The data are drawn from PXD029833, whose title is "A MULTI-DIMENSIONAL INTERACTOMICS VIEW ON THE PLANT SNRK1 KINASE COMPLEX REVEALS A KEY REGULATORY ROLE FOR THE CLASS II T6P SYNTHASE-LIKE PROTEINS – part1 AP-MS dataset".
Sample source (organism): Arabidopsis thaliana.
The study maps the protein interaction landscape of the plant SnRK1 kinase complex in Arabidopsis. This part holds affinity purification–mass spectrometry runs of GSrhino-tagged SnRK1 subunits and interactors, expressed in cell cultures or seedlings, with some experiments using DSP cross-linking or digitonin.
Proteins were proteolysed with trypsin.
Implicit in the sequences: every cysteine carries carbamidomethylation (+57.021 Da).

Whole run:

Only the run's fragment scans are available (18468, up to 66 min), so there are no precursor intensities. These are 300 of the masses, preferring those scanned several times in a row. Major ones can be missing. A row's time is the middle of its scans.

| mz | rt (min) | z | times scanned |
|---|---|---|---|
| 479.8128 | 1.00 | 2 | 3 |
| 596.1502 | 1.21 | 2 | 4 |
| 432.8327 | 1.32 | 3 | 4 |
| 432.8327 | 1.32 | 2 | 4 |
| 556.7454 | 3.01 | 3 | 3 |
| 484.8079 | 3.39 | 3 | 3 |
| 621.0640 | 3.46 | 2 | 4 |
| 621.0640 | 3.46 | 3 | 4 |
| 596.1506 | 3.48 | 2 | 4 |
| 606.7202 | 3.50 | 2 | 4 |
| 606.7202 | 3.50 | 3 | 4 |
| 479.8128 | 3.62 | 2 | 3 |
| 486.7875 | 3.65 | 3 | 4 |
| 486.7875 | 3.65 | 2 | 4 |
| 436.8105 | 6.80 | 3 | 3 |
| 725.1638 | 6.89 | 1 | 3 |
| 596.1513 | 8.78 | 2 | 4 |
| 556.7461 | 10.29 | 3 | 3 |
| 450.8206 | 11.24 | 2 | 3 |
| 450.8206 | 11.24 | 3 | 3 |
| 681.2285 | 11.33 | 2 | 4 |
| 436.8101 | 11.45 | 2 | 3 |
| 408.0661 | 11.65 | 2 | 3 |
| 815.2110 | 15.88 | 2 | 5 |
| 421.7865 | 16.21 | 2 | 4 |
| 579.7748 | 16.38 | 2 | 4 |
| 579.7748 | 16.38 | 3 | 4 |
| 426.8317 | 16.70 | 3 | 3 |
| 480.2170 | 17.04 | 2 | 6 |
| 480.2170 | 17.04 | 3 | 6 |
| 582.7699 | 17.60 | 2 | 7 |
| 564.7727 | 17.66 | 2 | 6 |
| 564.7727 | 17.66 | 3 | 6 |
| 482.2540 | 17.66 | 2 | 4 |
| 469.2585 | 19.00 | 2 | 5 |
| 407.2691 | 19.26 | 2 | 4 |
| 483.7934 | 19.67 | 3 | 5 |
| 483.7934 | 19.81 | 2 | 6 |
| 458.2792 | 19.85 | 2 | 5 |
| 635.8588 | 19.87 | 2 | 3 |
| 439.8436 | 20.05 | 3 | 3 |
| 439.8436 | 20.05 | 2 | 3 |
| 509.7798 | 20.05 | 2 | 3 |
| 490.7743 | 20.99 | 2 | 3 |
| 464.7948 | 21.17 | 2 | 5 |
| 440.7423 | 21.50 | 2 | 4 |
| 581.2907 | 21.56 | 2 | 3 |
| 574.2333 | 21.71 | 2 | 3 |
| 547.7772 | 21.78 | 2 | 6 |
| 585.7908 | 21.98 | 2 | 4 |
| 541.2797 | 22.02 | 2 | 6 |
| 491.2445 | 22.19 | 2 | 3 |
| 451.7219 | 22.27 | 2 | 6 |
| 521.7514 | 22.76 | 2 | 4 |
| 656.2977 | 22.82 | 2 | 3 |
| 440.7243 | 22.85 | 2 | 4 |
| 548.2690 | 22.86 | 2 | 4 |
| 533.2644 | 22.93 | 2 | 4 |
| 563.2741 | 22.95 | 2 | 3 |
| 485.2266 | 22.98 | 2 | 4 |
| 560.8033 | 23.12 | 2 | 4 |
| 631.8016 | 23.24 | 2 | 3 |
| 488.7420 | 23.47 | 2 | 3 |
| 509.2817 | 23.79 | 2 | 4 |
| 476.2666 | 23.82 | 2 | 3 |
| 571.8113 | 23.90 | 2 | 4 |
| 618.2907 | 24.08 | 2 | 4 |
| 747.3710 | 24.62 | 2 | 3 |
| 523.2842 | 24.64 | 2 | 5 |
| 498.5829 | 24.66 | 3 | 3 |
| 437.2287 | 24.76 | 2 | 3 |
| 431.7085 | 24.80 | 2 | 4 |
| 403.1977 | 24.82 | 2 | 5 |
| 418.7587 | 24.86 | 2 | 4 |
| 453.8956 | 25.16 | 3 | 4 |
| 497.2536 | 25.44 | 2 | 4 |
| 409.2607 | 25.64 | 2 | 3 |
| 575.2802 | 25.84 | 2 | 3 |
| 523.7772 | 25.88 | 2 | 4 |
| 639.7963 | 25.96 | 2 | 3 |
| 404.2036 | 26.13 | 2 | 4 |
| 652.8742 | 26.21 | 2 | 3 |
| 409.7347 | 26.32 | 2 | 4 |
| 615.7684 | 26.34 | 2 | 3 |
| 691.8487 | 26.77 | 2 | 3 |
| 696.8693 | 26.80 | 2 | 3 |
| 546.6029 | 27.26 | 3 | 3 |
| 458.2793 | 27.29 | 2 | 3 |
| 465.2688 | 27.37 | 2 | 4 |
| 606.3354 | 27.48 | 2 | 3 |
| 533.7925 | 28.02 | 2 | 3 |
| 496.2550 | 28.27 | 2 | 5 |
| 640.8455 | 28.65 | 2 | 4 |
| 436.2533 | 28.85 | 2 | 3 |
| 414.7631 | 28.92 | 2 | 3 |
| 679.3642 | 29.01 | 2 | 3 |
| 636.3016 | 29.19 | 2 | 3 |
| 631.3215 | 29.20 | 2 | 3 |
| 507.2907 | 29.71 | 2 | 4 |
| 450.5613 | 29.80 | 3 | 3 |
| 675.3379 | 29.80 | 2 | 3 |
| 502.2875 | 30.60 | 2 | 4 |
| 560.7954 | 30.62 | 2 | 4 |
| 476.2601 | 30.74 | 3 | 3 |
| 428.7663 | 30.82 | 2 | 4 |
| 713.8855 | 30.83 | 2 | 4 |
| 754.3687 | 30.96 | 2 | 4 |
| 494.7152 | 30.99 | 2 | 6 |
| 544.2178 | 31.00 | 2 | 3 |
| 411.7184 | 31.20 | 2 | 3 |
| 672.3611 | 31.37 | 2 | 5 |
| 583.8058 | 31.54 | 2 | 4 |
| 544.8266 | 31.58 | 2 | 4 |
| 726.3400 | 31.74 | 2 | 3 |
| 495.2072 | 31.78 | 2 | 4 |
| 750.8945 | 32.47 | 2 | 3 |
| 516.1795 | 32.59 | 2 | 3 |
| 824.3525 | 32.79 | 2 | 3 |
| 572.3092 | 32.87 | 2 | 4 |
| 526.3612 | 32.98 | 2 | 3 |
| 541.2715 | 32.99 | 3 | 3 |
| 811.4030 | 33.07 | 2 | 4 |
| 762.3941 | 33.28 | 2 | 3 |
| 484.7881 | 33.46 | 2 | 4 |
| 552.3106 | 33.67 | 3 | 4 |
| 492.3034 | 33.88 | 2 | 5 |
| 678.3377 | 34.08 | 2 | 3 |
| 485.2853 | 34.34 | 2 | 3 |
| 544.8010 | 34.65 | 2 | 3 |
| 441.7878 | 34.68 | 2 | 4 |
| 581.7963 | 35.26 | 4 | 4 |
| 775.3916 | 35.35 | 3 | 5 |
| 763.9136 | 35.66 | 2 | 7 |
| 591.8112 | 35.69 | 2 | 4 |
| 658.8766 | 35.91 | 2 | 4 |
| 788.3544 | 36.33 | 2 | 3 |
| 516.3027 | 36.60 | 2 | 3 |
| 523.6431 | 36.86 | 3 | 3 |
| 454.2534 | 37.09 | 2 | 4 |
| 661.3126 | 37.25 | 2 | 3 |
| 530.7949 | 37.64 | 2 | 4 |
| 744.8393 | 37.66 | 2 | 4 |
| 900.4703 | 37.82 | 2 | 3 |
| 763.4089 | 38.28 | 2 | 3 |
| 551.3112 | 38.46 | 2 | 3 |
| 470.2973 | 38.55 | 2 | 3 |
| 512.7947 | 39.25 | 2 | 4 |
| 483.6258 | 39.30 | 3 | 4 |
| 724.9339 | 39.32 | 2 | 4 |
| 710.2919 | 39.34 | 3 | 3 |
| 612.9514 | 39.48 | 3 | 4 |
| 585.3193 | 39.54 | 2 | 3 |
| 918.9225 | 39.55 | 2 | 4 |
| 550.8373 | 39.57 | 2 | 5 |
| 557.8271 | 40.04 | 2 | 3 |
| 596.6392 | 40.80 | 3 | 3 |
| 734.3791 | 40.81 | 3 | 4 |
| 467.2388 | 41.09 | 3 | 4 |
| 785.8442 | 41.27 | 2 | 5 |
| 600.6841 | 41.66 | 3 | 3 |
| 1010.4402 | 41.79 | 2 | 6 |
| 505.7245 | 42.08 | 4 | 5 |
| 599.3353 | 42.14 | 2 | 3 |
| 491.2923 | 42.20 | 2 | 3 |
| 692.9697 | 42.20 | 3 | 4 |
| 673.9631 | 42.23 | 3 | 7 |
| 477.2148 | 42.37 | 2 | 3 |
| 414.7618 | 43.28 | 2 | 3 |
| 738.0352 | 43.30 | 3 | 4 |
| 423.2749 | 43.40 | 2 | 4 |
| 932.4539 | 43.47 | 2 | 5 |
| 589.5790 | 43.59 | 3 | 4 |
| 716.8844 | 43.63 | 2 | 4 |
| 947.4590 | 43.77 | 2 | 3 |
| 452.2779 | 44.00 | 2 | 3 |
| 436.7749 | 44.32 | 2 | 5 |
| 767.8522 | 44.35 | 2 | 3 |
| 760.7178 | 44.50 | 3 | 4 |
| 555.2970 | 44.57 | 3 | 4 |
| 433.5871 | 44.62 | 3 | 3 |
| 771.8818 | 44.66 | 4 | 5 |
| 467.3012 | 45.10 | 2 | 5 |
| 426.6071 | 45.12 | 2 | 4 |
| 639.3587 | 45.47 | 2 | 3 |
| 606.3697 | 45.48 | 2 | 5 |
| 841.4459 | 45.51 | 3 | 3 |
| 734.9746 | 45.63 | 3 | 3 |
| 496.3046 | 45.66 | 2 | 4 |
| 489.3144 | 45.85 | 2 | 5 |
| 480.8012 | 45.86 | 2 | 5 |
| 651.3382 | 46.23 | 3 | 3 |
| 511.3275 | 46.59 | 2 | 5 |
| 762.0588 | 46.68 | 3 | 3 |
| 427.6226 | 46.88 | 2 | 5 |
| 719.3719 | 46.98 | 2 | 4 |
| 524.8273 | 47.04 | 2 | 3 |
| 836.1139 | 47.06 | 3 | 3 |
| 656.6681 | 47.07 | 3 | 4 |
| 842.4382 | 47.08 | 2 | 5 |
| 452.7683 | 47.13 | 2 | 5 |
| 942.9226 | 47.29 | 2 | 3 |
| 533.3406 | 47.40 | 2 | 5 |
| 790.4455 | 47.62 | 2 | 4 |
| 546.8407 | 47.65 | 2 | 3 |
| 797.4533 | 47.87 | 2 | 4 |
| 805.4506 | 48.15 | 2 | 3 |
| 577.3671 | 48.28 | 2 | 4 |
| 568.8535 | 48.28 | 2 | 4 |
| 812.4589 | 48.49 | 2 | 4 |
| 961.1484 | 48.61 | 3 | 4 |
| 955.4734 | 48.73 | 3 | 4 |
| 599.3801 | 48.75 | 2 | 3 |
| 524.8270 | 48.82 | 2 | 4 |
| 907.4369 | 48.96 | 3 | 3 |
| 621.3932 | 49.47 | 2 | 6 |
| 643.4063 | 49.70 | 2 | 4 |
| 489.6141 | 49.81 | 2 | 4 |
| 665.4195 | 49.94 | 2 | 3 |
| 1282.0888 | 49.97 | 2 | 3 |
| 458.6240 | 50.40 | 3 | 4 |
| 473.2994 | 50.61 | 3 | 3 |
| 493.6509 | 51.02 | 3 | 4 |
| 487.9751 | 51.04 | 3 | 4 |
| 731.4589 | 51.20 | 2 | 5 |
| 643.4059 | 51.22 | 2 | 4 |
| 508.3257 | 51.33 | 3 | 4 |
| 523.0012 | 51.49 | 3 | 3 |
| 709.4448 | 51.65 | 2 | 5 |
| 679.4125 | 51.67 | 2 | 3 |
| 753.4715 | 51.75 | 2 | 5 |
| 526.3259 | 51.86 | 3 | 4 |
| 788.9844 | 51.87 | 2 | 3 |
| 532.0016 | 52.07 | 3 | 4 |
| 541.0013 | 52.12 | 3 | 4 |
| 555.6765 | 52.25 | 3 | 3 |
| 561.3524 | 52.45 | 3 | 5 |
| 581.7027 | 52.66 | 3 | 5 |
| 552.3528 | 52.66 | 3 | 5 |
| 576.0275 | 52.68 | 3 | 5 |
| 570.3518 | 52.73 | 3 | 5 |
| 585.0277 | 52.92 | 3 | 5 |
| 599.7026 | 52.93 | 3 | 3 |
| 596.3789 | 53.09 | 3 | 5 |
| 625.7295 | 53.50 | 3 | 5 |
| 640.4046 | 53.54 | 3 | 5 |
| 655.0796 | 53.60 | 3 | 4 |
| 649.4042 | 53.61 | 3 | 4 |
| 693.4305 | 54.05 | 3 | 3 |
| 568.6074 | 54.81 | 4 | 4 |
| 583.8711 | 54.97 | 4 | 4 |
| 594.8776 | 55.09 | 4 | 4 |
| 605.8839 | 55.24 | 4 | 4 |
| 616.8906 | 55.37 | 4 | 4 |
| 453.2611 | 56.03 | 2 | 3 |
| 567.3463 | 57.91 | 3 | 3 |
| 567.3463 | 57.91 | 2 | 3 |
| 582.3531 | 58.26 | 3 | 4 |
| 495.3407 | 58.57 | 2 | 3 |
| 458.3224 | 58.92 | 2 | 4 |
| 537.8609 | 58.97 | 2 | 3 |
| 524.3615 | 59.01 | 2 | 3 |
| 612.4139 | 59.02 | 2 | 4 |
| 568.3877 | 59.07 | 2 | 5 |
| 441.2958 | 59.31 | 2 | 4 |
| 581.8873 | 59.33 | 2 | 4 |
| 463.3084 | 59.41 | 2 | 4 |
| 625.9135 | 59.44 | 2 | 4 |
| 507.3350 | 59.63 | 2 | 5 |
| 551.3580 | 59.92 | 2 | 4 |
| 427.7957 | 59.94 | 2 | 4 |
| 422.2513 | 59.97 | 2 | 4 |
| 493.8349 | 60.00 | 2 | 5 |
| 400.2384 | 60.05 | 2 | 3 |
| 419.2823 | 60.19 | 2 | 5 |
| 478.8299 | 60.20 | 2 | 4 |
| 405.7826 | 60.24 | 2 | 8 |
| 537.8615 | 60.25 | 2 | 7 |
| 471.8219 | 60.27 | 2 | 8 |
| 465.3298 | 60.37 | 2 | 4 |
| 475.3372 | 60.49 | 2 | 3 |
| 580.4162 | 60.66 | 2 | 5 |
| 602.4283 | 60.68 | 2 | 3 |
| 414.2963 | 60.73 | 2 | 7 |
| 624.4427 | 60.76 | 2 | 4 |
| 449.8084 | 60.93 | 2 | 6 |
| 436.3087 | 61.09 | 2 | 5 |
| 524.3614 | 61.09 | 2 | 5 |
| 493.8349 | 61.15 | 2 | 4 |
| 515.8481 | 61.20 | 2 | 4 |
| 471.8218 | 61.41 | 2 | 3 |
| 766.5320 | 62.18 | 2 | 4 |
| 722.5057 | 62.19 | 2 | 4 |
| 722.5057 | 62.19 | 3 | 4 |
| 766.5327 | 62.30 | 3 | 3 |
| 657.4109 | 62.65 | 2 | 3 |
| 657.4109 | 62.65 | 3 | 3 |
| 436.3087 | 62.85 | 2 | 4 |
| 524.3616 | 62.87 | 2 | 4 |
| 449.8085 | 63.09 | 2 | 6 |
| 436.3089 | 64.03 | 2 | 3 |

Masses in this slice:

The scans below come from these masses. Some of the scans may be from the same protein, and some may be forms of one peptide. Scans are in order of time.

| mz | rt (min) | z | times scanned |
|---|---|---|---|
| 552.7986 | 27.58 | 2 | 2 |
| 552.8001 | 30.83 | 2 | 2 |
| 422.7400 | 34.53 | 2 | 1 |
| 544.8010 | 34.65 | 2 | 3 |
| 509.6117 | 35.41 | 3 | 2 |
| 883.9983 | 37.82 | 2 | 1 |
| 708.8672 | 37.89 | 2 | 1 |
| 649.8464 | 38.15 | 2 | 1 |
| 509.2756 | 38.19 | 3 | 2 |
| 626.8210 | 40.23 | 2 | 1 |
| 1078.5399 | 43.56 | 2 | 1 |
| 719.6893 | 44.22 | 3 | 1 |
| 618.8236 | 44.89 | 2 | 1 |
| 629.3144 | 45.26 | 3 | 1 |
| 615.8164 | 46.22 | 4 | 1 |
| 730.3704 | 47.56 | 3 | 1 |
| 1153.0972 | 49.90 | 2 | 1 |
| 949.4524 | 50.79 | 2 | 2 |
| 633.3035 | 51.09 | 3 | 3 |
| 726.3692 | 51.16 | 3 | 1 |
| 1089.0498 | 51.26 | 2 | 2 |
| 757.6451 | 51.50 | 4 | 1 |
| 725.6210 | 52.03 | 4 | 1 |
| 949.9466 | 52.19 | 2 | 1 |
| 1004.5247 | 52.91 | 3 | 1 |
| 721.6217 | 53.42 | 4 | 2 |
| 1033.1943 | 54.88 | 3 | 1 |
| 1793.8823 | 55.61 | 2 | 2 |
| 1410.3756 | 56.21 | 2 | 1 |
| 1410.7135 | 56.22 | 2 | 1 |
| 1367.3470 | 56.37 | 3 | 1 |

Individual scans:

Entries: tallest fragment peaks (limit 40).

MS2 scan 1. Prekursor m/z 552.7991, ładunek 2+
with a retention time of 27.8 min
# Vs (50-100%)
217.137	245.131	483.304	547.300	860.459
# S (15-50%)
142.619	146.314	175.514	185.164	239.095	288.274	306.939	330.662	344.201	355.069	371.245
Peaks accounted for: 547.300 -> y4; 860.459 -> y7 +VVD; 245.131 -> b2 +ML; 344.201 -> b3 +V; 483.304 -> y4-CH4SO; 217.137 -> a2
Interpretation: MLVVDPM[Oxidation]KR
Assignment confidence: 90%
From: SNF1-related protein kinase catalytic subunit alpha KIN10 (KIN10, Q38997)

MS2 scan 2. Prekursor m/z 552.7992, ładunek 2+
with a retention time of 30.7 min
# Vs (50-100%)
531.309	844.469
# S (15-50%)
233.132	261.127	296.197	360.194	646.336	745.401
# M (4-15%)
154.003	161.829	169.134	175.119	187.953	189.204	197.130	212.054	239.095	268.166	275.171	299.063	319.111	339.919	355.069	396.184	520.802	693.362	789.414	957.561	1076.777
Peaks accounted for: 175.119 -> y1 +R; 531.309 -> y4 +PMK; 646.336 -> y5 +D; 745.401 -> y6 +V; 844.469 -> y7 +V; 957.561 -> y8 +L; 261.127 -> b2 +M[Oxidation]L; 360.194 -> b3 +V; 197.130 -> b2-CH4SO; 296.197 -> b3-CH4SO; 233.132 -> a2; 520.802 -> precursor-CH4SO++
Interpretation: M[Oxidation]LVVDPMKR
Assignment confidence: 99%
From: SNF1-related protein kinase catalytic subunit alpha KIN10 (KIN10, Q38997)

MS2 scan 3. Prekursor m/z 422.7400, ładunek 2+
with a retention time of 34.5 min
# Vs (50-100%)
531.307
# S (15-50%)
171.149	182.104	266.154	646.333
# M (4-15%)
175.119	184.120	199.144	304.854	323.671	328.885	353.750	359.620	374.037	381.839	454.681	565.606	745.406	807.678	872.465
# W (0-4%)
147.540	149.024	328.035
Relative to scan 2, the neutral mass is about 260.12 Da lighter. Shared peaks include scan 2's y1, y4, y5 and y6.
Peaks accounted for: 175.119 -> y1 +R; 531.307 -> y4 +PMK; 266.154 -> y4++; 646.333 -> y5 +D; 323.671 -> y5++; 745.406 -> y6 +V; 199.144 -> b2 +VV; 171.149 -> a2
Interpretation: VVDPMKR
Assignment confidence: 95%
From: SNF1-related protein kinase catalytic subunit alpha KIN10 (KIN10, Q38997)

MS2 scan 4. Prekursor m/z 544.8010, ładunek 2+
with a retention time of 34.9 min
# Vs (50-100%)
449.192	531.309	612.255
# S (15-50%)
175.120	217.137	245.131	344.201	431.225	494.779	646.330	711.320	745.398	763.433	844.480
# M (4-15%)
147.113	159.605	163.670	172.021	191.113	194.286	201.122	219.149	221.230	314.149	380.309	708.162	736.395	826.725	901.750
Compared with scan 1, this peptide measures about 16.00 Da lighter. The peaks in common include scan 1's b2 and b3. Shifted by that mass: that scan's y4 to 531.309, y7 to 844.480.
Peaks accounted for: 175.120 -> y1 +R; 531.309 -> y4 +PMK; 646.330 -> y5 +D; 745.398 -> y6 +V; 844.480 -> y7 +V; 245.131 -> b2 +ML; 344.201 -> b3 +V; 217.137 -> a2
Interpretation: MLVVDPMKR
Assignment confidence: 99%
From: SNF1-related protein kinase catalytic subunit alpha KIN10 (KIN10, Q38997)

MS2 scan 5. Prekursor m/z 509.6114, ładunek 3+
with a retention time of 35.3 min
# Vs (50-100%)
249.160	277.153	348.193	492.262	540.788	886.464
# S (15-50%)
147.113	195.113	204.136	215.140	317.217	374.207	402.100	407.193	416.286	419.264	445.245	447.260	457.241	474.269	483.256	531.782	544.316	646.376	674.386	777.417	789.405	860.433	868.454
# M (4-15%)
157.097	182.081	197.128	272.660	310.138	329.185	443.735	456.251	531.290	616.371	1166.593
Peaks accounted for: 147.113 -> y1 +K; 474.269 -> y4 +QQA; 674.386 -> y6 +TV; 789.405 -> y7 +D; 886.464 -> y8 +P; 443.735 -> y8++; 492.262 -> y9++ +P; 540.788 -> y10++ +P; 277.153 -> b2 +YL; 348.193 -> b3 +A; 447.260 -> b4 +V; 544.316 -> b5 +P; 329.185 -> y3-NH3; 457.241 -> y4-NH3; 868.454 -> y8-H2O; 483.256 -> y9-H2O++; 531.782 -> y10-H2O++; 249.160 -> a2; 419.264 -> a4; 195.113 -> internal PP; 197.128 -> internal VP; 310.138 -> internal PPD; 407.193 -> internal PPPD
Interpretation: YLAVPPPDTVQQAK
Assignment confidence: 99%
From: SNF1-related protein kinase catalytic subunit alpha KIN10 (KIN10, Q38997)

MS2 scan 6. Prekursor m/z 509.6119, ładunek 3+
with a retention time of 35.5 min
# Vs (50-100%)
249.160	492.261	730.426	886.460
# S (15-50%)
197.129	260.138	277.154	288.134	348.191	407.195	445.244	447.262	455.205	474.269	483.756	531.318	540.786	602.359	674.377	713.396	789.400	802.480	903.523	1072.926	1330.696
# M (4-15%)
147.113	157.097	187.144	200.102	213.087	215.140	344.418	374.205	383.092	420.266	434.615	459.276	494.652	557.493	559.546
Same precursor as scan 5 and at about the same time. The peaks in common include that scan's b4, y1, y4, y6, y7, y8, y9++ and y10++.
Peaks accounted for: 147.113 -> y1 +K; 474.269 -> y4 +QQA; 674.377 -> y6 +TV; 789.400 -> y7 +D; 886.460 -> y8 +P; 492.261 -> y9++ +P; 540.786 -> y10++ +P; 277.154 -> b2 +YL; 348.191 -> b3 +A; 447.262 -> b4 +V; 249.160 -> a2; 197.129 -> internal VP; 200.102 -> internal QA; 213.087 -> internal PD; 407.195 -> internal PPPD
Interpretation: YLAVPPPDTVQQAK
Assignment confidence: 99%
From: SNF1-related protein kinase catalytic subunit alpha KIN10 (KIN10, Q38997)

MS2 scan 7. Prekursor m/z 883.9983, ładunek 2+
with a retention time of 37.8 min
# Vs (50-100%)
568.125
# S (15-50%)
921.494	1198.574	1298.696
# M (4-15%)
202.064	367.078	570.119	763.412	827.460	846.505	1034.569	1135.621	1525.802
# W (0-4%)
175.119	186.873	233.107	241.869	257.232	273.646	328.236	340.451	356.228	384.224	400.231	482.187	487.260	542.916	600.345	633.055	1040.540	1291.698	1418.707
Peaks accounted for: 175.119 -> y1 +R; 400.231 -> y4 +PGA; 487.260 -> y5 +S; 600.345 -> y6 +L; 921.494 -> y9 +PSH; 1034.569 -> y10 +L; 1135.621 -> y11 +T; 1298.696 -> y12 +Y; 1525.802 -> y15 +GGI; 763.412 -> y15++; 827.460 -> y16++ +K; 356.228 -> b4; 846.505 -> b8; 328.236 -> a4
Interpretation: IKGGIYTLPSHLSPGAR
Assignment confidence: 99%
From: SNF1-related protein kinase catalytic subunit alpha KIN10 (KIN10, Q38997)

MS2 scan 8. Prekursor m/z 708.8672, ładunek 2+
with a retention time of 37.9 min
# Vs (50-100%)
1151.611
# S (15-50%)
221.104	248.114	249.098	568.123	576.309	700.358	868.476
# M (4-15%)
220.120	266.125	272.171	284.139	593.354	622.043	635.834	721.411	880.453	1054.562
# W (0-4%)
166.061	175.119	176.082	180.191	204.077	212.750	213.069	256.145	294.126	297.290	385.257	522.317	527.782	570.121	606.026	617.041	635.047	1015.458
Peaks accounted for: 175.119 -> y1 +R; 272.171 -> y2 +P; 385.257 -> y3 +L; 522.317 -> y4 +H; 593.354 -> y5 +A; 721.411 -> y6 +Q; 868.476 -> y7 +F; 1054.562 -> y8 +W; 527.782 -> y8++; 1151.611 -> y9 +P; 576.309 -> y9++; 266.125 -> b2 +QH; 248.114 -> b2-H2O; 249.098 -> b2-NH3; 1015.458 -> b8-NH3; 700.358 -> precursor-NH3++; 256.145 -> internal PW-CO; 284.139 -> internal PW
Interpretation: QHPWFQAHLPR
Assignment confidence: 99%
From: SNF1-related protein kinase catalytic subunit alpha KIN10 (KIN10, Q38997)

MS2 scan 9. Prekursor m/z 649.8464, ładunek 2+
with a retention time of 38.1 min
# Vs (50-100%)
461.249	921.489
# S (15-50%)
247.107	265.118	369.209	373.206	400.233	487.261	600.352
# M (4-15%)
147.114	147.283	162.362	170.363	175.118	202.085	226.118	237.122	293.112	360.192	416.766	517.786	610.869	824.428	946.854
Compared with scan 7, the neutral mass is about 468.30 Da lighter. Shared peaks include scan 7's y1, y4, y5, y6 and y9.
Peaks accounted for: 175.118 -> y1 +R; 400.233 -> y4 +PGA; 487.261 -> y5 +S; 600.352 -> y6 +L; 369.209 -> y7++ +H; 824.428 -> y8 +S; 921.489 -> y9 +P; 461.249 -> y9++; 517.786 -> y10++ +L; 265.118 -> b2 +YT; 247.107 -> b2-H2O; 360.192 -> b3-H2O; 237.122 -> a2; 226.118 -> internal PGA
Interpretation: YTLPSHLSPGAR
Assignment confidence: 99%
From: SNF1-related protein kinase catalytic subunit alpha KIN10 (KIN10, Q38997)

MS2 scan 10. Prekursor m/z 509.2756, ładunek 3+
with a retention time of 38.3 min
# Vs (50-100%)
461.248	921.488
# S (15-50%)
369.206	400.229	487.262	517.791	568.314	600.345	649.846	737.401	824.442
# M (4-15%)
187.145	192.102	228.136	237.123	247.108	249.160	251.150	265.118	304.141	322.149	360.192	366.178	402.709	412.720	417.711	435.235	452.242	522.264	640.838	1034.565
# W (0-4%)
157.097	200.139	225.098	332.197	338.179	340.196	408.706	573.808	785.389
Against scan 9, the neutral mass is about 227.13 Da heavier. The peaks in common include that scan's y4, y5, y6, y7++, y8, y9, y9++ and y10++.
Peaks accounted for: 400.229 -> y4; 487.262 -> y5 +S; 600.345 -> y6 +L; 737.401 -> y7 +H; 369.206 -> y7++; 824.442 -> y8 +S; 412.720 -> y8++; 921.488 -> y9 +P; 461.248 -> y9++; 1034.565 -> y10 +L; 517.791 -> y10++; 568.314 -> y11++ +T; 649.846 -> y12++ +Y; 228.136 -> b3 +GGI; 640.838 -> b13++; 192.102 -> y4-NH3++; 452.242 -> y9-H2O++; 200.139 -> a3; 225.098 -> internal SH; 237.123 -> internal YT-CO; 247.108 -> internal YT-H2O; 251.150 -> internal HL; 265.118 -> internal YT; 304.141 -> internal PSH-H2O; 322.149 -> internal PSH; 338.179 -> internal SHL; 435.235 -> internal LPSH; 522.264 -> internal PSHLS
Interpretation: GGIYTLPSHLSPGAR
Assignment confidence: 99%
From: SNF1-related protein kinase catalytic subunit alpha KIN10 (KIN10, Q38997)

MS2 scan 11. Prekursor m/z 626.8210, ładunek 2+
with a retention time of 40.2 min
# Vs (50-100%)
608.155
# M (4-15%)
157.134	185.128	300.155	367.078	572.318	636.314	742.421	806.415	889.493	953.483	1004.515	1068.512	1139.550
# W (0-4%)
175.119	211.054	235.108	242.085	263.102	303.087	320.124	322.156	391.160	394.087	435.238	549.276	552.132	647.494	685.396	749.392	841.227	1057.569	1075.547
Peaks accounted for: 175.119 -> y1 +R; 322.156 -> y2 +M[Oxidation]; 435.238 -> y3 +I; 549.276 -> y4 +N; 636.314 -> y5 +S; 749.392 -> y6 +L; 806.415 -> y7 +G; 953.483 -> y8 +F; 1068.512 -> y9 +D; 1139.550 -> y10 +A; 185.128 -> b2 +IA; 300.155 -> b3 +D; 572.318 -> y5-CH4SO; 685.396 -> y6-CH4SO; 742.421 -> y7-CH4SO; 889.493 -> y8-CH4SO; 1004.515 -> y9-CH4SO; 1075.547 -> y10-CH4SO; 157.134 -> a2; 320.124 -> internal DFG; 391.160 -> internal ADFG
Interpretation: IADFGLSNIM[Oxidation]R
Assignment confidence: 99%
From: SNF1-related protein kinase catalytic subunit alpha KIN10 (KIN10, Q38997)

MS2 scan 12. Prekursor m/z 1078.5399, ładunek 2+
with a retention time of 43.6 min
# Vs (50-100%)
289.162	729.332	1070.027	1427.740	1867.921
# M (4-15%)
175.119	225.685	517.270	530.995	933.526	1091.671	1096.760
Peaks accounted for: 175.119 -> y1 +R; 289.162 -> y2 +N; 517.270 -> y4 +LD; 1427.740 -> y12; 729.332 -> b6; 1867.921 -> b16; 1070.027 -> precursor-NH3++
Interpretation: NRTQNDGTVTYYLILDNR
Assignment confidence: 60%
From: SNF1-related protein kinase catalytic subunit alpha KIN10 (KIN10, Q38997), if the peptide is right

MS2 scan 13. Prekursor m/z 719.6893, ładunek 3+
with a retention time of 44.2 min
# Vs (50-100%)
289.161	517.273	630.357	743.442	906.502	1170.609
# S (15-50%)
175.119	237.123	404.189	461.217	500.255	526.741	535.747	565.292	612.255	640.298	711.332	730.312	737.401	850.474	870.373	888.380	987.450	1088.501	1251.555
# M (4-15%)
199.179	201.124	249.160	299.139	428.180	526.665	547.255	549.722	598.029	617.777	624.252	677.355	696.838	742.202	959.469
Peaks accounted for: 175.119 -> y1 +R; 289.161 -> y2 +N; 404.189 -> y3 +D; 517.273 -> y4 +L; 630.357 -> y5 +I; 743.442 -> y6 +L; 906.502 -> y7 +Y; 1170.609 -> y9 +TY; 500.255 -> b4; 730.312 -> b6 +N[Deamidated]D; 888.380 -> b8 +GT; 987.450 -> b9 +V; 1088.501 -> b10 +T; 1251.555 -> b11 +Y; 677.355 -> y11-NH3++; 299.139 -> b5-H2O++; 870.373 -> b8-H2O; 535.747 -> b10-H2O++; 617.777 -> b11-NH3++; 201.124 -> internal TV; 428.180 -> internal TYY
Interpretation: NRTQN[Deamidated]DGTVTYYLILDNR
Assignment confidence: 60%
Lower-ranked matches: N[Deamidated]RTQNDGTVTYYLILDNR (35%)
Same sequence; the site is what is uncertain.
From: SNF1-related protein kinase catalytic subunit alpha KIN10 (KIN10, Q38997)

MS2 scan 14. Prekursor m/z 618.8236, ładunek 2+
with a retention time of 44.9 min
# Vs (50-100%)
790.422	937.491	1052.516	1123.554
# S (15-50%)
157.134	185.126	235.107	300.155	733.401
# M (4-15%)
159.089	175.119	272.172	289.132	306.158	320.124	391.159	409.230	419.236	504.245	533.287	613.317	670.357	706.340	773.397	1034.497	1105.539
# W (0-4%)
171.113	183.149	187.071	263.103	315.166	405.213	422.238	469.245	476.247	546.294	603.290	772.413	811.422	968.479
Relative to scan 11, the neutral mass is about 15.99 Da lighter. Recurring here: scan 11's b2, b3 and y1. Moved by the same mass: scan 11's y2 to 306.158, y4 to 533.287, y6 to 733.401, y7 to 790.422, y8 to 937.491.
Peaks accounted for: 175.119 -> y1 +R; 306.158 -> y2 +M; 533.287 -> y4 +NI; 733.401 -> y6 +LS; 790.422 -> y7 +G; 937.491 -> y8 +F; 469.245 -> y8++; 1052.516 -> y9 +D; 1123.554 -> y10 +A; 185.126 -> b2 +IA; 300.155 -> b3 +D; 504.245 -> b5 +FG; 289.132 -> y2-NH3; 603.290 -> y5-NH3; 772.413 -> y7-H2O; 773.397 -> y7-NH3; 1034.497 -> y9-H2O; 1105.539 -> y10-H2O; 157.134 -> a2; 476.247 -> a5; 171.113 -> internal GL; 187.071 -> internal AD; 235.107 -> internal DF-CO; 263.103 -> internal DF; 315.166 -> internal LSN; 320.124 -> internal DFG; 391.159 -> internal ADFG; 405.213 -> internal FGLS
Interpretation: IADFGLSNIMR
Assignment confidence: 99%
From: SNF1-related protein kinase catalytic subunit alpha KIN10 (KIN10, Q38997)

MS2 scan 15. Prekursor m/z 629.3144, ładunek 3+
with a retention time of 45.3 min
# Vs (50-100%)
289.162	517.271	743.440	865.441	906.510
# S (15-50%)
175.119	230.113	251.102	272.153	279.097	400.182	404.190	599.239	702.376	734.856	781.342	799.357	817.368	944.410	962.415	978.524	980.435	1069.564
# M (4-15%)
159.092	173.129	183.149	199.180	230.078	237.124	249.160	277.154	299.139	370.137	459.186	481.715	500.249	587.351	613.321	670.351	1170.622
Peaks accounted for: 175.119 -> y1 +R; 289.162 -> y2 +N; 404.190 -> y3 +D; 517.271 -> y4 +L; 743.440 -> y6 +LI; 906.510 -> y7 +Y; 1069.564 -> y8 +Y; 1170.622 -> y9 +T; 230.113 -> b2 +TQ; 459.186 -> b4 +ND; 817.368 -> b8; 980.435 -> b9 +Y; 500.249 -> y4-NH3; 613.321 -> y5-NH3; 599.239 -> b6-H2O; 799.357 -> b8-H2O; 962.415 -> b9-H2O; 230.078 -> internal ND; 249.160 -> internal YL-CO; 277.154 -> internal YL
Interpretation: TQNDGTVTYYLILDNR
Assignment confidence: 99%
From: SNF1-related protein kinase catalytic subunit alpha KIN10 (KIN10, Q38997)

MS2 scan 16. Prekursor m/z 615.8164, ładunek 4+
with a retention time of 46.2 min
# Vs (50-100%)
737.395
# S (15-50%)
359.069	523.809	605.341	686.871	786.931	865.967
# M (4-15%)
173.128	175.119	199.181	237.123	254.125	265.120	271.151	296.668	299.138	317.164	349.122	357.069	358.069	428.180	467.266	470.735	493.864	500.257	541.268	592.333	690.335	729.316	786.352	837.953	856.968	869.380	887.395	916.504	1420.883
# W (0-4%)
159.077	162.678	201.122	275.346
Peaks accounted for: 175.119 -> y1 +R; 592.333 -> y4 +NRF; 296.668 -> y4++; 467.266 -> y7++ +ILD; 523.809 -> y8++ +L; 605.341 -> y9++ +Y; 686.871 -> y10++ +Y; 737.395 -> y11++ +T; 786.931 -> y12++ +V; 865.967 -> y14++ +GT; 271.151 -> b2 +NR; 500.257 -> b4 +TQ; 786.352 -> b7 +NDG; 887.395 -> b8 +T; 690.335 -> y5-NH3; 916.504 -> y7-NH3; 856.968 -> y14-H2O++; 254.125 -> b2-NH3; 299.138 -> b5-NH3++; 869.380 -> b8-H2O; 159.077 -> internal GT; 173.128 -> internal TV-CO; 201.122 -> internal TV; 237.123 -> internal TY-CO; 265.120 -> internal TY; 428.180 -> internal TYY; 541.268 -> internal TYYL
Interpretation: NRTQNDGTVTYYLILDNRFR as its M+1 isotope
Assignment confidence: 99%
From: SNF1-related protein kinase catalytic subunit alpha KIN10 (KIN10, Q38997)

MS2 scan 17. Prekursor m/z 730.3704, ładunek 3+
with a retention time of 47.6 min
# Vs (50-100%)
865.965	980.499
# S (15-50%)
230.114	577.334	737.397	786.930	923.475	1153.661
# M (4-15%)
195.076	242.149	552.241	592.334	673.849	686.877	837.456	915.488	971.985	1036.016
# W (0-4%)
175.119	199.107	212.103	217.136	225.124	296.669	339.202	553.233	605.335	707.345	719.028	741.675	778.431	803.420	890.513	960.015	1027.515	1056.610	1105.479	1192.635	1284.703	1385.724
Against scan 15, this peptide measures about 303.17 Da heavier. Recurring here: scan 15's b2 and y1. Moved by the same mass: that scan's y2 to 592.334 (y4 here).
Peaks accounted for: 175.119 -> y1 +R; 592.334 -> y4 +NRF; 296.669 -> y4++; 605.335 -> y9++; 686.877 -> y10++ +Y; 737.397 -> y11++ +T; 786.930 -> y12++ +V; 837.456 -> y13++ +T; 865.965 -> y14++ +G; 923.475 -> y15++ +D; 980.499 -> y16++ +N; 230.114 -> b2 +TQ; 803.420 -> y6-NH3; 1192.635 -> y9-NH3; 971.985 -> y16-NH3++; 1036.016 -> y17-NH3++; 212.103 -> b2-H2O
Interpretation: TQNDGTVTYYLILDNRFR
Assignment confidence: 99%
From: SNF1-related protein kinase catalytic subunit alpha KIN10 (KIN10, Q38997)

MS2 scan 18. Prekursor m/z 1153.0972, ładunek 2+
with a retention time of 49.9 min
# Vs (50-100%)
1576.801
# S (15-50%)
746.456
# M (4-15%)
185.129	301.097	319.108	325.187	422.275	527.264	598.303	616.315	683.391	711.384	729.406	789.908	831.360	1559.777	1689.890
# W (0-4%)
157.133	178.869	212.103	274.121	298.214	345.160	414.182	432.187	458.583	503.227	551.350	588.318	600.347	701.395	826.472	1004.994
Peaks accounted for: 422.275 -> y3 +FKK; 746.456 -> y6 +PNL; 1576.801 -> y13; 1689.890 -> y14 +L; 185.129 -> b2 +AL; 298.214 -> b3 +L; 616.315 -> b6 +CGT; 729.406 -> b7 +L; 1559.777 -> y13-NH3; 598.303 -> b6-H2O; 711.384 -> b7-H2O; 157.133 -> a2; 588.318 -> a6; 212.103 -> internal PN; 274.121 -> internal LC; 301.097 -> internal CGT-H2O; 319.108 -> internal CGT; 325.187 -> internal NIP; 600.347 -> internal PNLFK
Interpretation: ALLCGTLPFDDENIPNLFKK
Assignment confidence: 90%
From: SNF1-related protein kinase catalytic subunit alpha KIN10 (KIN10, Q38997) (or a close relative)

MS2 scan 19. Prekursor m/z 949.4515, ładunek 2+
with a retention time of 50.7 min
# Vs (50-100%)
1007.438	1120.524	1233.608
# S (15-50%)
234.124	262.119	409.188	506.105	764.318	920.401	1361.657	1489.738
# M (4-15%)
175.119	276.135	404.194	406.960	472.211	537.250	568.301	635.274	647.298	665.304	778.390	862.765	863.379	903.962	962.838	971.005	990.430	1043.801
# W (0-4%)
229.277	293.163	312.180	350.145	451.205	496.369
Peaks accounted for: 175.119 -> y1 +R; 312.180 -> y2 +H; 472.211 -> y3 +C; 635.274 -> y4 +Y; 764.318 -> y5 +E; 863.379 -> y6 +V; 920.401 -> y7 +G; 1007.438 -> y8 +S; 1120.524 -> y9 +I; 1233.608 -> y10 +I; 1361.657 -> y11 +Q; 1489.738 -> y12 +Q; 262.119 -> b2 +NF; 409.188 -> b3 +F; 537.250 -> b4 +Q; 665.304 -> b5 +Q; 778.390 -> b6 +I; 647.298 -> b5-H2O; 234.124 -> a2; 276.135 -> internal FQ; 404.194 -> internal FQQ
Interpretation: NFFQQIISGVEYCHR
Assignment confidence: 99%
From: SNF1-related protein kinase catalytic subunit alpha KIN10 (KIN10, Q38997) (or a close relative)

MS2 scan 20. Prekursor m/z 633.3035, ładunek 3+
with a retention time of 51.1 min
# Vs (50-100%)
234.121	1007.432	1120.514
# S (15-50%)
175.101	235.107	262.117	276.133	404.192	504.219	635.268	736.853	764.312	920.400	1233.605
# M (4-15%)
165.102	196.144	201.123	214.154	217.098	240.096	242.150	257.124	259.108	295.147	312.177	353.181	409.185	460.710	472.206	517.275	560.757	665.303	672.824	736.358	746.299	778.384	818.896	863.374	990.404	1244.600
The same neutral mass as scan 19, at another charge and at about the same time. Shared peaks include that scan's y3, y4, y5, y6, y7, y8, y9 and y10.
Peaks accounted for: 312.177 -> y2 +HR; 472.206 -> y3 +C; 635.268 -> y4 +Y; 764.312 -> y5 +E; 863.374 -> y6 +V; 920.400 -> y7 +G; 1007.432 -> y8 +S; 504.219 -> y8++; 1120.514 -> y9 +I; 560.757 -> y9++; 1233.605 -> y10 +I; 818.896 -> y13++ +FQQ; 262.117 -> b2 +NF; 409.185 -> b3 +F; 665.303 -> b5 +QQ; 778.384 -> b6 +I; 295.147 -> y2-NH3; 746.299 -> y5-H2O; 990.404 -> y8-NH3; 672.824 -> y11-NH3++; 736.358 -> y12-H2O++; 736.853 -> y12-NH3++; 234.121 -> a2; 201.123 -> internal IS; 214.154 -> internal QI-CO; 242.150 -> internal QI; 257.124 -> internal QQ; 276.133 -> internal FQ; 404.192 -> internal FQQ; 517.275 -> internal FQQI
Interpretation: NFFQQIISGVEYCHR
Assignment confidence: 99%
From: SNF1-related protein kinase catalytic subunit alpha KIN10 (KIN10, Q38997) (or a close relative)

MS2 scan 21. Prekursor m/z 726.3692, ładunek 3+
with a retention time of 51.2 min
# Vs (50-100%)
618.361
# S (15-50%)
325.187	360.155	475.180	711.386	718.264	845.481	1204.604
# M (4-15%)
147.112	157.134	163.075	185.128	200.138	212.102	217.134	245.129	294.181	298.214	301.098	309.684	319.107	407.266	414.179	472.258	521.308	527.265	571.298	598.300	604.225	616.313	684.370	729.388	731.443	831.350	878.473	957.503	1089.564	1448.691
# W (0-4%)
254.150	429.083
Compared with scan 18, the neutral mass is about 128.09 Da lighter. Shared peaks include that scan's b2, b3, b6 and b7. Moved by the same mass: that scan's y3 to 294.181 (y2 here), y6 to 618.361 (y5 here), y13 to 1448.691 (y12 here).
Peaks accounted for: 147.112 -> y1 +K; 294.181 -> y2 +F; 407.266 -> y3 +L; 521.308 -> y4 +N; 618.361 -> y5 +P; 309.684 -> y5++; 731.443 -> y6 +I; 845.481 -> y7 +N; 1089.564 -> y9 +DE; 1448.691 -> y12 +PFD; 185.128 -> b2 +AL; 298.214 -> b3 +L; 616.313 -> b6 +CGT; 729.388 -> b7 +L; 957.503 -> y8-NH3; 598.300 -> b6-H2O; 711.386 -> b7-H2O; 157.134 -> a2; 212.102 -> internal PN; 217.134 -> internal PF-CO; 245.129 -> internal PF; 301.098 -> internal CGT-H2O; 319.107 -> internal CGT; 325.187 -> internal NIP; 360.155 -> internal PFD; 472.258 -> internal PNLF; 475.180 -> internal PFDD; 604.225 -> internal PFDDE; 718.264 -> internal PFDDEN
Interpretation: ALLCGTLPFDDENIPNLFK
Assignment confidence: 99%
From: SNF1-related protein kinase catalytic subunit alpha KIN10 (KIN10, Q38997) (or a close relative)

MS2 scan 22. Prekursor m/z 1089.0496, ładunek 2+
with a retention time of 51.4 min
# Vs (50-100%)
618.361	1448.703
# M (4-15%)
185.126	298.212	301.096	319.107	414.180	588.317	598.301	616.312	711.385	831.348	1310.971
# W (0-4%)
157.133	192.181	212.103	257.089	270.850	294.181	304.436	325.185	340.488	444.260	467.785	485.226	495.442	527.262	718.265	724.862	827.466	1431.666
Same neutral mass as scan 21, in a different charge state and at about the same time. Shared peaks include that scan's b2, b3, b6, y2, y5 and y12.
Peaks accounted for: 294.181 -> y2 +FK; 618.361 -> y5 +PNL; 1448.703 -> y12; 724.862 -> y12++; 185.126 -> b2 +AL; 298.212 -> b3 +L; 616.312 -> b6 +CGT; 1431.666 -> y12-NH3; 598.301 -> b6-H2O; 711.385 -> b7-H2O; 157.133 -> a2; 588.317 -> a6; 212.103 -> internal PN; 301.096 -> internal CGT-H2O; 319.107 -> internal CGT; 325.185 -> internal NIP; 718.265 -> internal PFDDEN
Interpretation: ALLCGTLPFDDENIPNLFK
Assignment confidence: 90%
From: SNF1-related protein kinase catalytic subunit alpha KIN10 (KIN10, Q38997) (or a close relative)

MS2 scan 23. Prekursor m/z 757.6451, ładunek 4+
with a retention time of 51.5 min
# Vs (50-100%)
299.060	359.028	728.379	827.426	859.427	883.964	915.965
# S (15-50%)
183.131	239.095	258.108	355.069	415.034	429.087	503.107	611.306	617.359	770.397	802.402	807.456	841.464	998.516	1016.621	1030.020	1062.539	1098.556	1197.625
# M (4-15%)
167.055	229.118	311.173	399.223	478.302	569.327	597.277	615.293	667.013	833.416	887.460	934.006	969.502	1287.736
Peaks accounted for: 617.359 -> y5; 569.327 -> y9++; 802.402 -> y13++; 859.427 -> y14++ +N; 915.965 -> y15++ +I; 1030.020 -> y17++ +EV; 615.293 -> b5; 728.379 -> b6 +I; 841.464 -> b7 +L; 1098.556 -> b9 +QE; 1197.625 -> b10 +V; 827.426 -> y14-CH4SO++; 883.964 -> y15-CH4SO++
Interpretation: KIDEEILQEVINM[Oxidation]GFDRNHLIESLR
Assignment confidence: 90%
From: SNF1-related protein kinase catalytic subunit alpha KIN10 (KIN10, Q38997)

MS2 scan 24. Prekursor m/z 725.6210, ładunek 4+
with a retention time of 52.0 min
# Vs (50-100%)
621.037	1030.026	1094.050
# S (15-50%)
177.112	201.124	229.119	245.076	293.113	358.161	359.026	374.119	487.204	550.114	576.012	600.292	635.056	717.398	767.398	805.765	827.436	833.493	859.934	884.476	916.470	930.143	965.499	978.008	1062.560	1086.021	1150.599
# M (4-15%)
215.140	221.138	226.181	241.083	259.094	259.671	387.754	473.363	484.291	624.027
Relative to scan 23, the neutral mass is about 128.10 Da lighter. Recurring here: scan 23's y17++. Moved by the same mass: scan 23's b5 to 487.204 (b4 here), b6 to 600.292 (b5 here).
Peaks accounted for: 965.499 -> y16++; 1030.026 -> y17++ +E; 1094.050 -> y18++ +Q; 1150.599 -> y19++ +L; 767.398 -> y19+++; 229.119 -> b2 +ID; 358.161 -> b3 +E; 487.204 -> b4 +E; 600.292 -> b5 +I; 201.124 -> a2; 374.119 -> internal DEE
Interpretation: IDEEILQEVINM[Oxidation]GFDRNHLIESLR
Assignment confidence: 90%
From: SNF1-related protein kinase catalytic subunit alpha KIN10 (KIN10, Q38997)

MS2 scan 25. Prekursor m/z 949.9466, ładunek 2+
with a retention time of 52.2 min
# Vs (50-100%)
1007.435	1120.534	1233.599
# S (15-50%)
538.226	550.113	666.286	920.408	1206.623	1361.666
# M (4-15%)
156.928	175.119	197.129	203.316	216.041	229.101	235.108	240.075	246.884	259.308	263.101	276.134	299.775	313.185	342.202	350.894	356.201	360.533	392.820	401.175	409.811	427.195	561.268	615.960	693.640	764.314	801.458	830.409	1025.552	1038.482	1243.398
Relative to scan 20, the neutral mass is about 0.99 Da heavier. Shared peaks include scan 20's y5, y7, y8, y9 and y10. Shifted by that mass: that scan's b2 to 263.101, b5 to 666.286.
Peaks accounted for: 175.119 -> y1 +R; 764.314 -> y5; 920.408 -> y7 +GV; 1007.435 -> y8 +S; 1120.534 -> y9 +I; 1233.599 -> y10 +I; 1361.666 -> y11 +Q; 263.101 -> b2 +N[Deamidated]F; 538.226 -> b4 +FQ; 666.286 -> b5 +Q; 235.108 -> a2; 276.134 -> internal FQ
Interpretation: N[Deamidated]FFQQIISGVEYCHR
Assignment confidence: 98%
From: SNF1-related protein kinase catalytic subunit alpha KIN10 (KIN10, Q38997) (or a close relative)

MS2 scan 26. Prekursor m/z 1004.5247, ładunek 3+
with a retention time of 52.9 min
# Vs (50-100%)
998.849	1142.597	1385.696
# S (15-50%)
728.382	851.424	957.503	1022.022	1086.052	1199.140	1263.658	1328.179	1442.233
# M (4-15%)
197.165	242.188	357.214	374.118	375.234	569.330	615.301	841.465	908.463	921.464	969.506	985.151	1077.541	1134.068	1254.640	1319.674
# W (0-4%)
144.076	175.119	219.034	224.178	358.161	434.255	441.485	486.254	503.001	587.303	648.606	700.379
Compared with scan 23, the neutral mass is about 16.00 Da lighter. The peaks in common include that scan's b5, b6, b7 and y9++. Moved by the same mass, divided by the ion's charge: that scan's y14++ to 851.424, y17++ to 1022.022.
Peaks accounted for: 175.119 -> y1 +R; 375.234 -> y3 +SL; 434.255 -> y7++; 569.330 -> y9++ +RN; 700.379 -> y11++ +FD; 851.424 -> y14++ +NMG; 957.503 -> y16++ +VI; 1022.022 -> y17++ +E; 1086.052 -> y18++ +Q; 1142.597 -> y19++ +L; 1199.140 -> y20++ +I; 1263.658 -> y21++ +E; 1328.179 -> y22++ +E; 1385.696 -> y23++ +D; 1442.233 -> y24++ +I; 242.188 -> b2 +KI; 357.214 -> b3 +D; 486.254 -> b4 +E; 615.301 -> b5 +E; 728.382 -> b6 +I; 841.465 -> b7 +L; 1254.640 -> b21++; 1077.541 -> y18-NH3++; 1319.674 -> y22-NH3++; 224.178 -> b2-H2O; 587.303 -> a5; 998.849 -> precursor-NH3+++; 358.161 -> internal IDE; 374.118 -> internal DEE
Interpretation: KIDEEILQEVINMGFDRNHLIESLR
Assignment confidence: 99%
From: SNF1-related protein kinase catalytic subunit alpha KIN10 (KIN10, Q38997)

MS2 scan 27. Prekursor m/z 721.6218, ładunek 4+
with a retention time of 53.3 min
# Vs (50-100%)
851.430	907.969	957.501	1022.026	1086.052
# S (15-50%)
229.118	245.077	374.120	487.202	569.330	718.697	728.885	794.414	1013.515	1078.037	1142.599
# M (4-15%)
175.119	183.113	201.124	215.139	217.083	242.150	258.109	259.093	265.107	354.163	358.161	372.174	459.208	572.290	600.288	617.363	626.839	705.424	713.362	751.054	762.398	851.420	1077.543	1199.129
Against scan 24, the neutral mass is about 16.00 Da lighter. Recurring here: scan 24's b2, b3, b4 and b5. Moved by the same mass, divided by the ion's charge: scan 24's y16++ to 957.501, y17++ to 1022.026, y18++ to 1086.052, y19++ to 1142.599.
Peaks accounted for: 175.119 -> y1 +R; 617.363 -> y5; 569.330 -> y9++; 626.839 -> y10++ +D; 728.885 -> y12++ +GF; 794.414 -> y13++ +M; 851.430 -> y14++ +N; 907.969 -> y15++ +I; 957.501 -> y16++ +V; 1022.026 -> y17++ +E; 1086.052 -> y18++ +Q; 1142.599 -> y19++ +L; 1199.129 -> y20++ +I; 229.118 -> b2 +ID; 358.161 -> b3 +E; 487.202 -> b4 +E; 600.288 -> b5 +I; 1013.515 -> y17-NH3++; 1077.543 -> y18-NH3++; 201.124 -> a2; 459.208 -> a4; 572.290 -> a5; 217.083 -> internal ES; 242.150 -> internal LQ; 245.077 -> internal DE; 258.109 -> internal QE; 259.093 -> internal EE; 354.163 -> internal EEI-H2O; 372.174 -> internal EEI; 374.120 -> internal DEE; 1078.037 -> y18-NH3++ isotope
Interpretation: IDEEILQEVINMGFDRNHLIESLR
Assignment confidence: 99%
From: SNF1-related protein kinase catalytic subunit alpha KIN10 (KIN10, Q38997)

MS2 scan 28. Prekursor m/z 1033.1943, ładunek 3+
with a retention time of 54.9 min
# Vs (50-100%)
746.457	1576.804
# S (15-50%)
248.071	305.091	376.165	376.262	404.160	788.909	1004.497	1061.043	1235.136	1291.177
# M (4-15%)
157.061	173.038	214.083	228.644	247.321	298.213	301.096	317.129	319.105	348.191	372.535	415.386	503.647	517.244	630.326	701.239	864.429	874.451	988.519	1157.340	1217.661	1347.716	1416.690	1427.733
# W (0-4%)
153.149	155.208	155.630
Peaks accounted for: 746.457 -> y6; 1217.661 -> y10; 1576.804 -> y13 +PFD; 788.909 -> y13++; 1004.497 -> y17++; 1061.043 -> y18++ +L; 1291.177 -> y22++; 1347.716 -> y23++ +I; 248.071 -> b2 +SC; 305.091 -> b3 +G; 404.160 -> b4 +V; 517.244 -> b5 +I; 630.326 -> b6 +L; 864.429 -> b8 +YA; 376.165 -> a4; 298.213 -> internal ALL; 301.096 -> internal CGT-H2O; 317.129 -> internal CGV; 319.105 -> internal CGT; 348.191 -> internal LYA
Interpretation: SCGVILYALLCGTLPFDDENIPNLFKK
Assignment confidence: 90%
From: SNF1-related protein kinase catalytic subunit alpha KIN10 (KIN10, Q38997) (or a close relative)

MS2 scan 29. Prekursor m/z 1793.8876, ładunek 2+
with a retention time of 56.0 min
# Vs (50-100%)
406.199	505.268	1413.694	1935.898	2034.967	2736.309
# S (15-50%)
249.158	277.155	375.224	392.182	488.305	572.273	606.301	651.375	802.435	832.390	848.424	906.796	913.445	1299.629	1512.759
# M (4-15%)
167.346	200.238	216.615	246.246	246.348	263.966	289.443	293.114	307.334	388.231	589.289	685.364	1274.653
Peaks accounted for: 375.224 -> y3 +VEK; 488.305 -> y4 +I; 651.375 -> y5 +Y; 1299.629 -> y11; 1413.694 -> y12 +N; 1512.759 -> y13 +V; 1935.898 -> y16 +MEY; 2034.967 -> y17 +V; 277.155 -> b2 +LY; 406.199 -> b3 +E; 505.268 -> b4 +V; 848.424 -> b7 +IET; 1274.653 -> b11; 249.158 -> a2; 293.114 -> internal YE; 392.182 -> internal YEV
Interpretation: LYEVIETPTDIYLVMEYVNSGELFDYIVEK as its M+2 isotope
Assignment confidence: 90%
From: SNF1-related protein kinase catalytic subunit alpha KIN10 (KIN10, Q38997)

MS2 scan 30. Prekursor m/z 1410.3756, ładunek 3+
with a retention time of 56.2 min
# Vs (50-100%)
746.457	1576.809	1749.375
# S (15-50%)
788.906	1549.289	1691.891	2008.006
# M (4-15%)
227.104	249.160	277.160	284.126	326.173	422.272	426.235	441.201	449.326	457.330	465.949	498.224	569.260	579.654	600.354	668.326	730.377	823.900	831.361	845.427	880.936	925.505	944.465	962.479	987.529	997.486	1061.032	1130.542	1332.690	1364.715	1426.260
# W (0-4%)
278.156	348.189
Peaks accounted for: 422.272 -> y3 +FKK; 746.457 -> y6 +PNL; 1332.690 -> y11; 1576.809 -> y13 +PF; 788.906 -> y13++; 2008.006 -> y17; 1061.032 -> y18++ +L; 1549.289 -> y27++; 1691.891 -> y29++ +VW; 1749.375 -> y30++ +D; 277.160 -> b2 +LY; 348.189 -> b3 +A; 730.377 -> b7; 944.465 -> b9 +DV; 1130.542 -> b10 +W; 249.160 -> a2; 227.104 -> internal PE; 284.126 -> internal GPE; 326.173 -> internal PEV; 441.201 -> internal PEVD; 600.354 -> internal PNLFK
Interpretation: LYAGPEVDVWSCGVILYALLCGTLPFDDENIPNLFKK as its M+2 isotope
Assignment confidence: 90%
From: SNF1-related protein kinase catalytic subunit alpha KIN10 (KIN10, Q38997) (or a close relative)

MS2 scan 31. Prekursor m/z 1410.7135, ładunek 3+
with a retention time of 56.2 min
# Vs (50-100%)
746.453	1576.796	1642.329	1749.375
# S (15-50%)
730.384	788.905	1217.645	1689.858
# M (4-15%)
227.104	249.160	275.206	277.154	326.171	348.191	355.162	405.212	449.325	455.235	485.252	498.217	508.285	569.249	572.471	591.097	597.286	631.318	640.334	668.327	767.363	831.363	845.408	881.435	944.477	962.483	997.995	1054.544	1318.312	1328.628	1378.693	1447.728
Peaks accounted for: 275.206 -> y2 +KK; 746.453 -> y6; 1217.645 -> y10; 1576.796 -> y13 +PFD; 788.905 -> y13++; 1689.858 -> y14 +L; 1642.329 -> y28++; 1749.375 -> y30++ +DV; 277.154 -> b2 +LY; 348.191 -> b3 +A; 405.212 -> b4 +G; 631.318 -> b6 +PE; 730.384 -> b7 +V; 845.408 -> b8 +D; 944.477 -> b9 +V; 249.160 -> a2; 227.104 -> internal PE; 326.171 -> internal PEV; 355.162 -> internal AGPE
Interpretation: LYAGPEVDVWSCGVILYALLCGTLPFDDENIPNLFKK as its M+3 isotope
Assignment confidence: 90%
From: SNF1-related protein kinase catalytic subunit alpha KIN10 (KIN10, Q38997) (or a close relative)

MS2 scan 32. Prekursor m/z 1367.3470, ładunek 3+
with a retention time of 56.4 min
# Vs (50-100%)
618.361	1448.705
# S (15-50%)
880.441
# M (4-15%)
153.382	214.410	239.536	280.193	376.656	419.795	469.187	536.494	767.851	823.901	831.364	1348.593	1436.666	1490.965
Peaks accounted for: 618.361 -> y5; 1448.705 -> y12
Interpretation: LYAGPEVDVWSCGVILYALLCGTLPFDDENIPNLFK as its M+1 isotope
Assignment confidence: 60%
From: SNF1-related protein kinase catalytic subunit alpha KIN10 (KIN10, Q38997) (or a close relative), if the peptide is right

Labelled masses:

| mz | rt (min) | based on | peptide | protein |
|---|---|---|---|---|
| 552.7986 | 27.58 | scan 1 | MLVVDPM[Oxidation]KR | KIN10 |
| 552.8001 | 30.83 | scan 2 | M[Oxidation]LVVDPMKR | KIN10 |
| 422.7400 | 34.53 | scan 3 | VVDPMKR | KIN10 |
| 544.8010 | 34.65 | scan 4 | MLVVDPMKR | KIN10 |
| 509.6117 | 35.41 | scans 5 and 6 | YLAVPPPDTVQQAK | KIN10 |
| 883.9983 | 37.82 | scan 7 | IKGGIYTLPSHLSPGAR | KIN10 |
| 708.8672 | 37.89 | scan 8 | QHPWFQAHLPR | KIN10 |
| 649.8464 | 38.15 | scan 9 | YTLPSHLSPGAR | KIN10 |
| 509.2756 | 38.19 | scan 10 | GGIYTLPSHLSPGAR | KIN10 |
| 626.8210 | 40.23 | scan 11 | IADFGLSNIM[Oxidation]R | KIN10 |
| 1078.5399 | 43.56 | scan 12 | NRTQNDGTVTYYLILDNR (uncertain) | KIN10, if the peptide is right |
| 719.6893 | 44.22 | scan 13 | NRTQN[Deamidated]DGTVTYYLILDNR (site uncertain) | KIN10 |
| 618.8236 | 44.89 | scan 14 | IADFGLSNIMR | KIN10 |
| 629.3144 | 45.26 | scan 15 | TQNDGTVTYYLILDNR | KIN10 |
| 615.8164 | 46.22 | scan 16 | NRTQNDGTVTYYLILDNRFR as its M+1 isotope | KIN10 |
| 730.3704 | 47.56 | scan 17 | TQNDGTVTYYLILDNRFR | KIN10 |
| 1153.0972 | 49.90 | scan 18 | ALLCGTLPFDDENIPNLFKK | KIN10 (or a close relative) |
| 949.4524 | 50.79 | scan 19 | NFFQQIISGVEYCHR | KIN10 (or a close relative) |
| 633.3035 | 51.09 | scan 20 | NFFQQIISGVEYCHR | KIN10 (or a close relative) |
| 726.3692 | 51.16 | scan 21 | ALLCGTLPFDDENIPNLFK | KIN10 (or a close relative) |
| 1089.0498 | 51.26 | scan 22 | ALLCGTLPFDDENIPNLFK | KIN10 (or a close relative) |
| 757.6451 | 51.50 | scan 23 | KIDEEILQEVINM[Oxidation]GFDRNHLIESLR | KIN10 |
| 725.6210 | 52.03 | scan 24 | IDEEILQEVINM[Oxidation]GFDRNHLIESLR | KIN10 |
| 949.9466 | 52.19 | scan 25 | N[Deamidated]FFQQIISGVEYCHR | KIN10 (or a close relative) |
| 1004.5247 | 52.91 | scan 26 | KIDEEILQEVINMGFDRNHLIESLR | KIN10 |
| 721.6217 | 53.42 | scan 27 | IDEEILQEVINMGFDRNHLIESLR | KIN10 |
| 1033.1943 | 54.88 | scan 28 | SCGVILYALLCGTLPFDDENIPNLFKK | KIN10 (or a close relative) |
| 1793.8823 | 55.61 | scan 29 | LYEVIETPTDIYLVMEYVNSGELFDYIVEK as its M+2 isotope | KIN10 |
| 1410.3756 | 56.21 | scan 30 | LYAGPEVDVWSCGVILYALLCGTLPFDDENIPNLFKK as its M+2 isotope | KIN10 (or a close relative) |
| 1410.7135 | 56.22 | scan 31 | LYAGPEVDVWSCGVILYALLCGTLPFDDENIPNLFKK as its M+3 isotope | KIN10 (or a close relative) |
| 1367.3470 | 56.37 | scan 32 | LYAGPEVDVWSCGVILYALLCGTLPFDDENIPNLFK as its M+1 isotope (uncertain) | KIN10 (or a close relative), if the peptide is right |

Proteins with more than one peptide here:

- Scans 1, 2, 3, 4, 5, 6, 7, 8, 9, 10, 11, 13, 14, 15, 16, 17, 18, 19, 20, 21, 22, 23, 24, 25, 26, 27, 28, 29, 30 and 31: 20 peptides of SNF1-related protein kinase catalytic subunit alpha KIN10 (KIN10, Q38997). These scans cover residues 82-111, 121-135, 158-168, 192-245, 251-259 and 267-336 of its 512 residues. 5 of the peptides could also come from a close relative. Scans 12 and 32 may belong here too.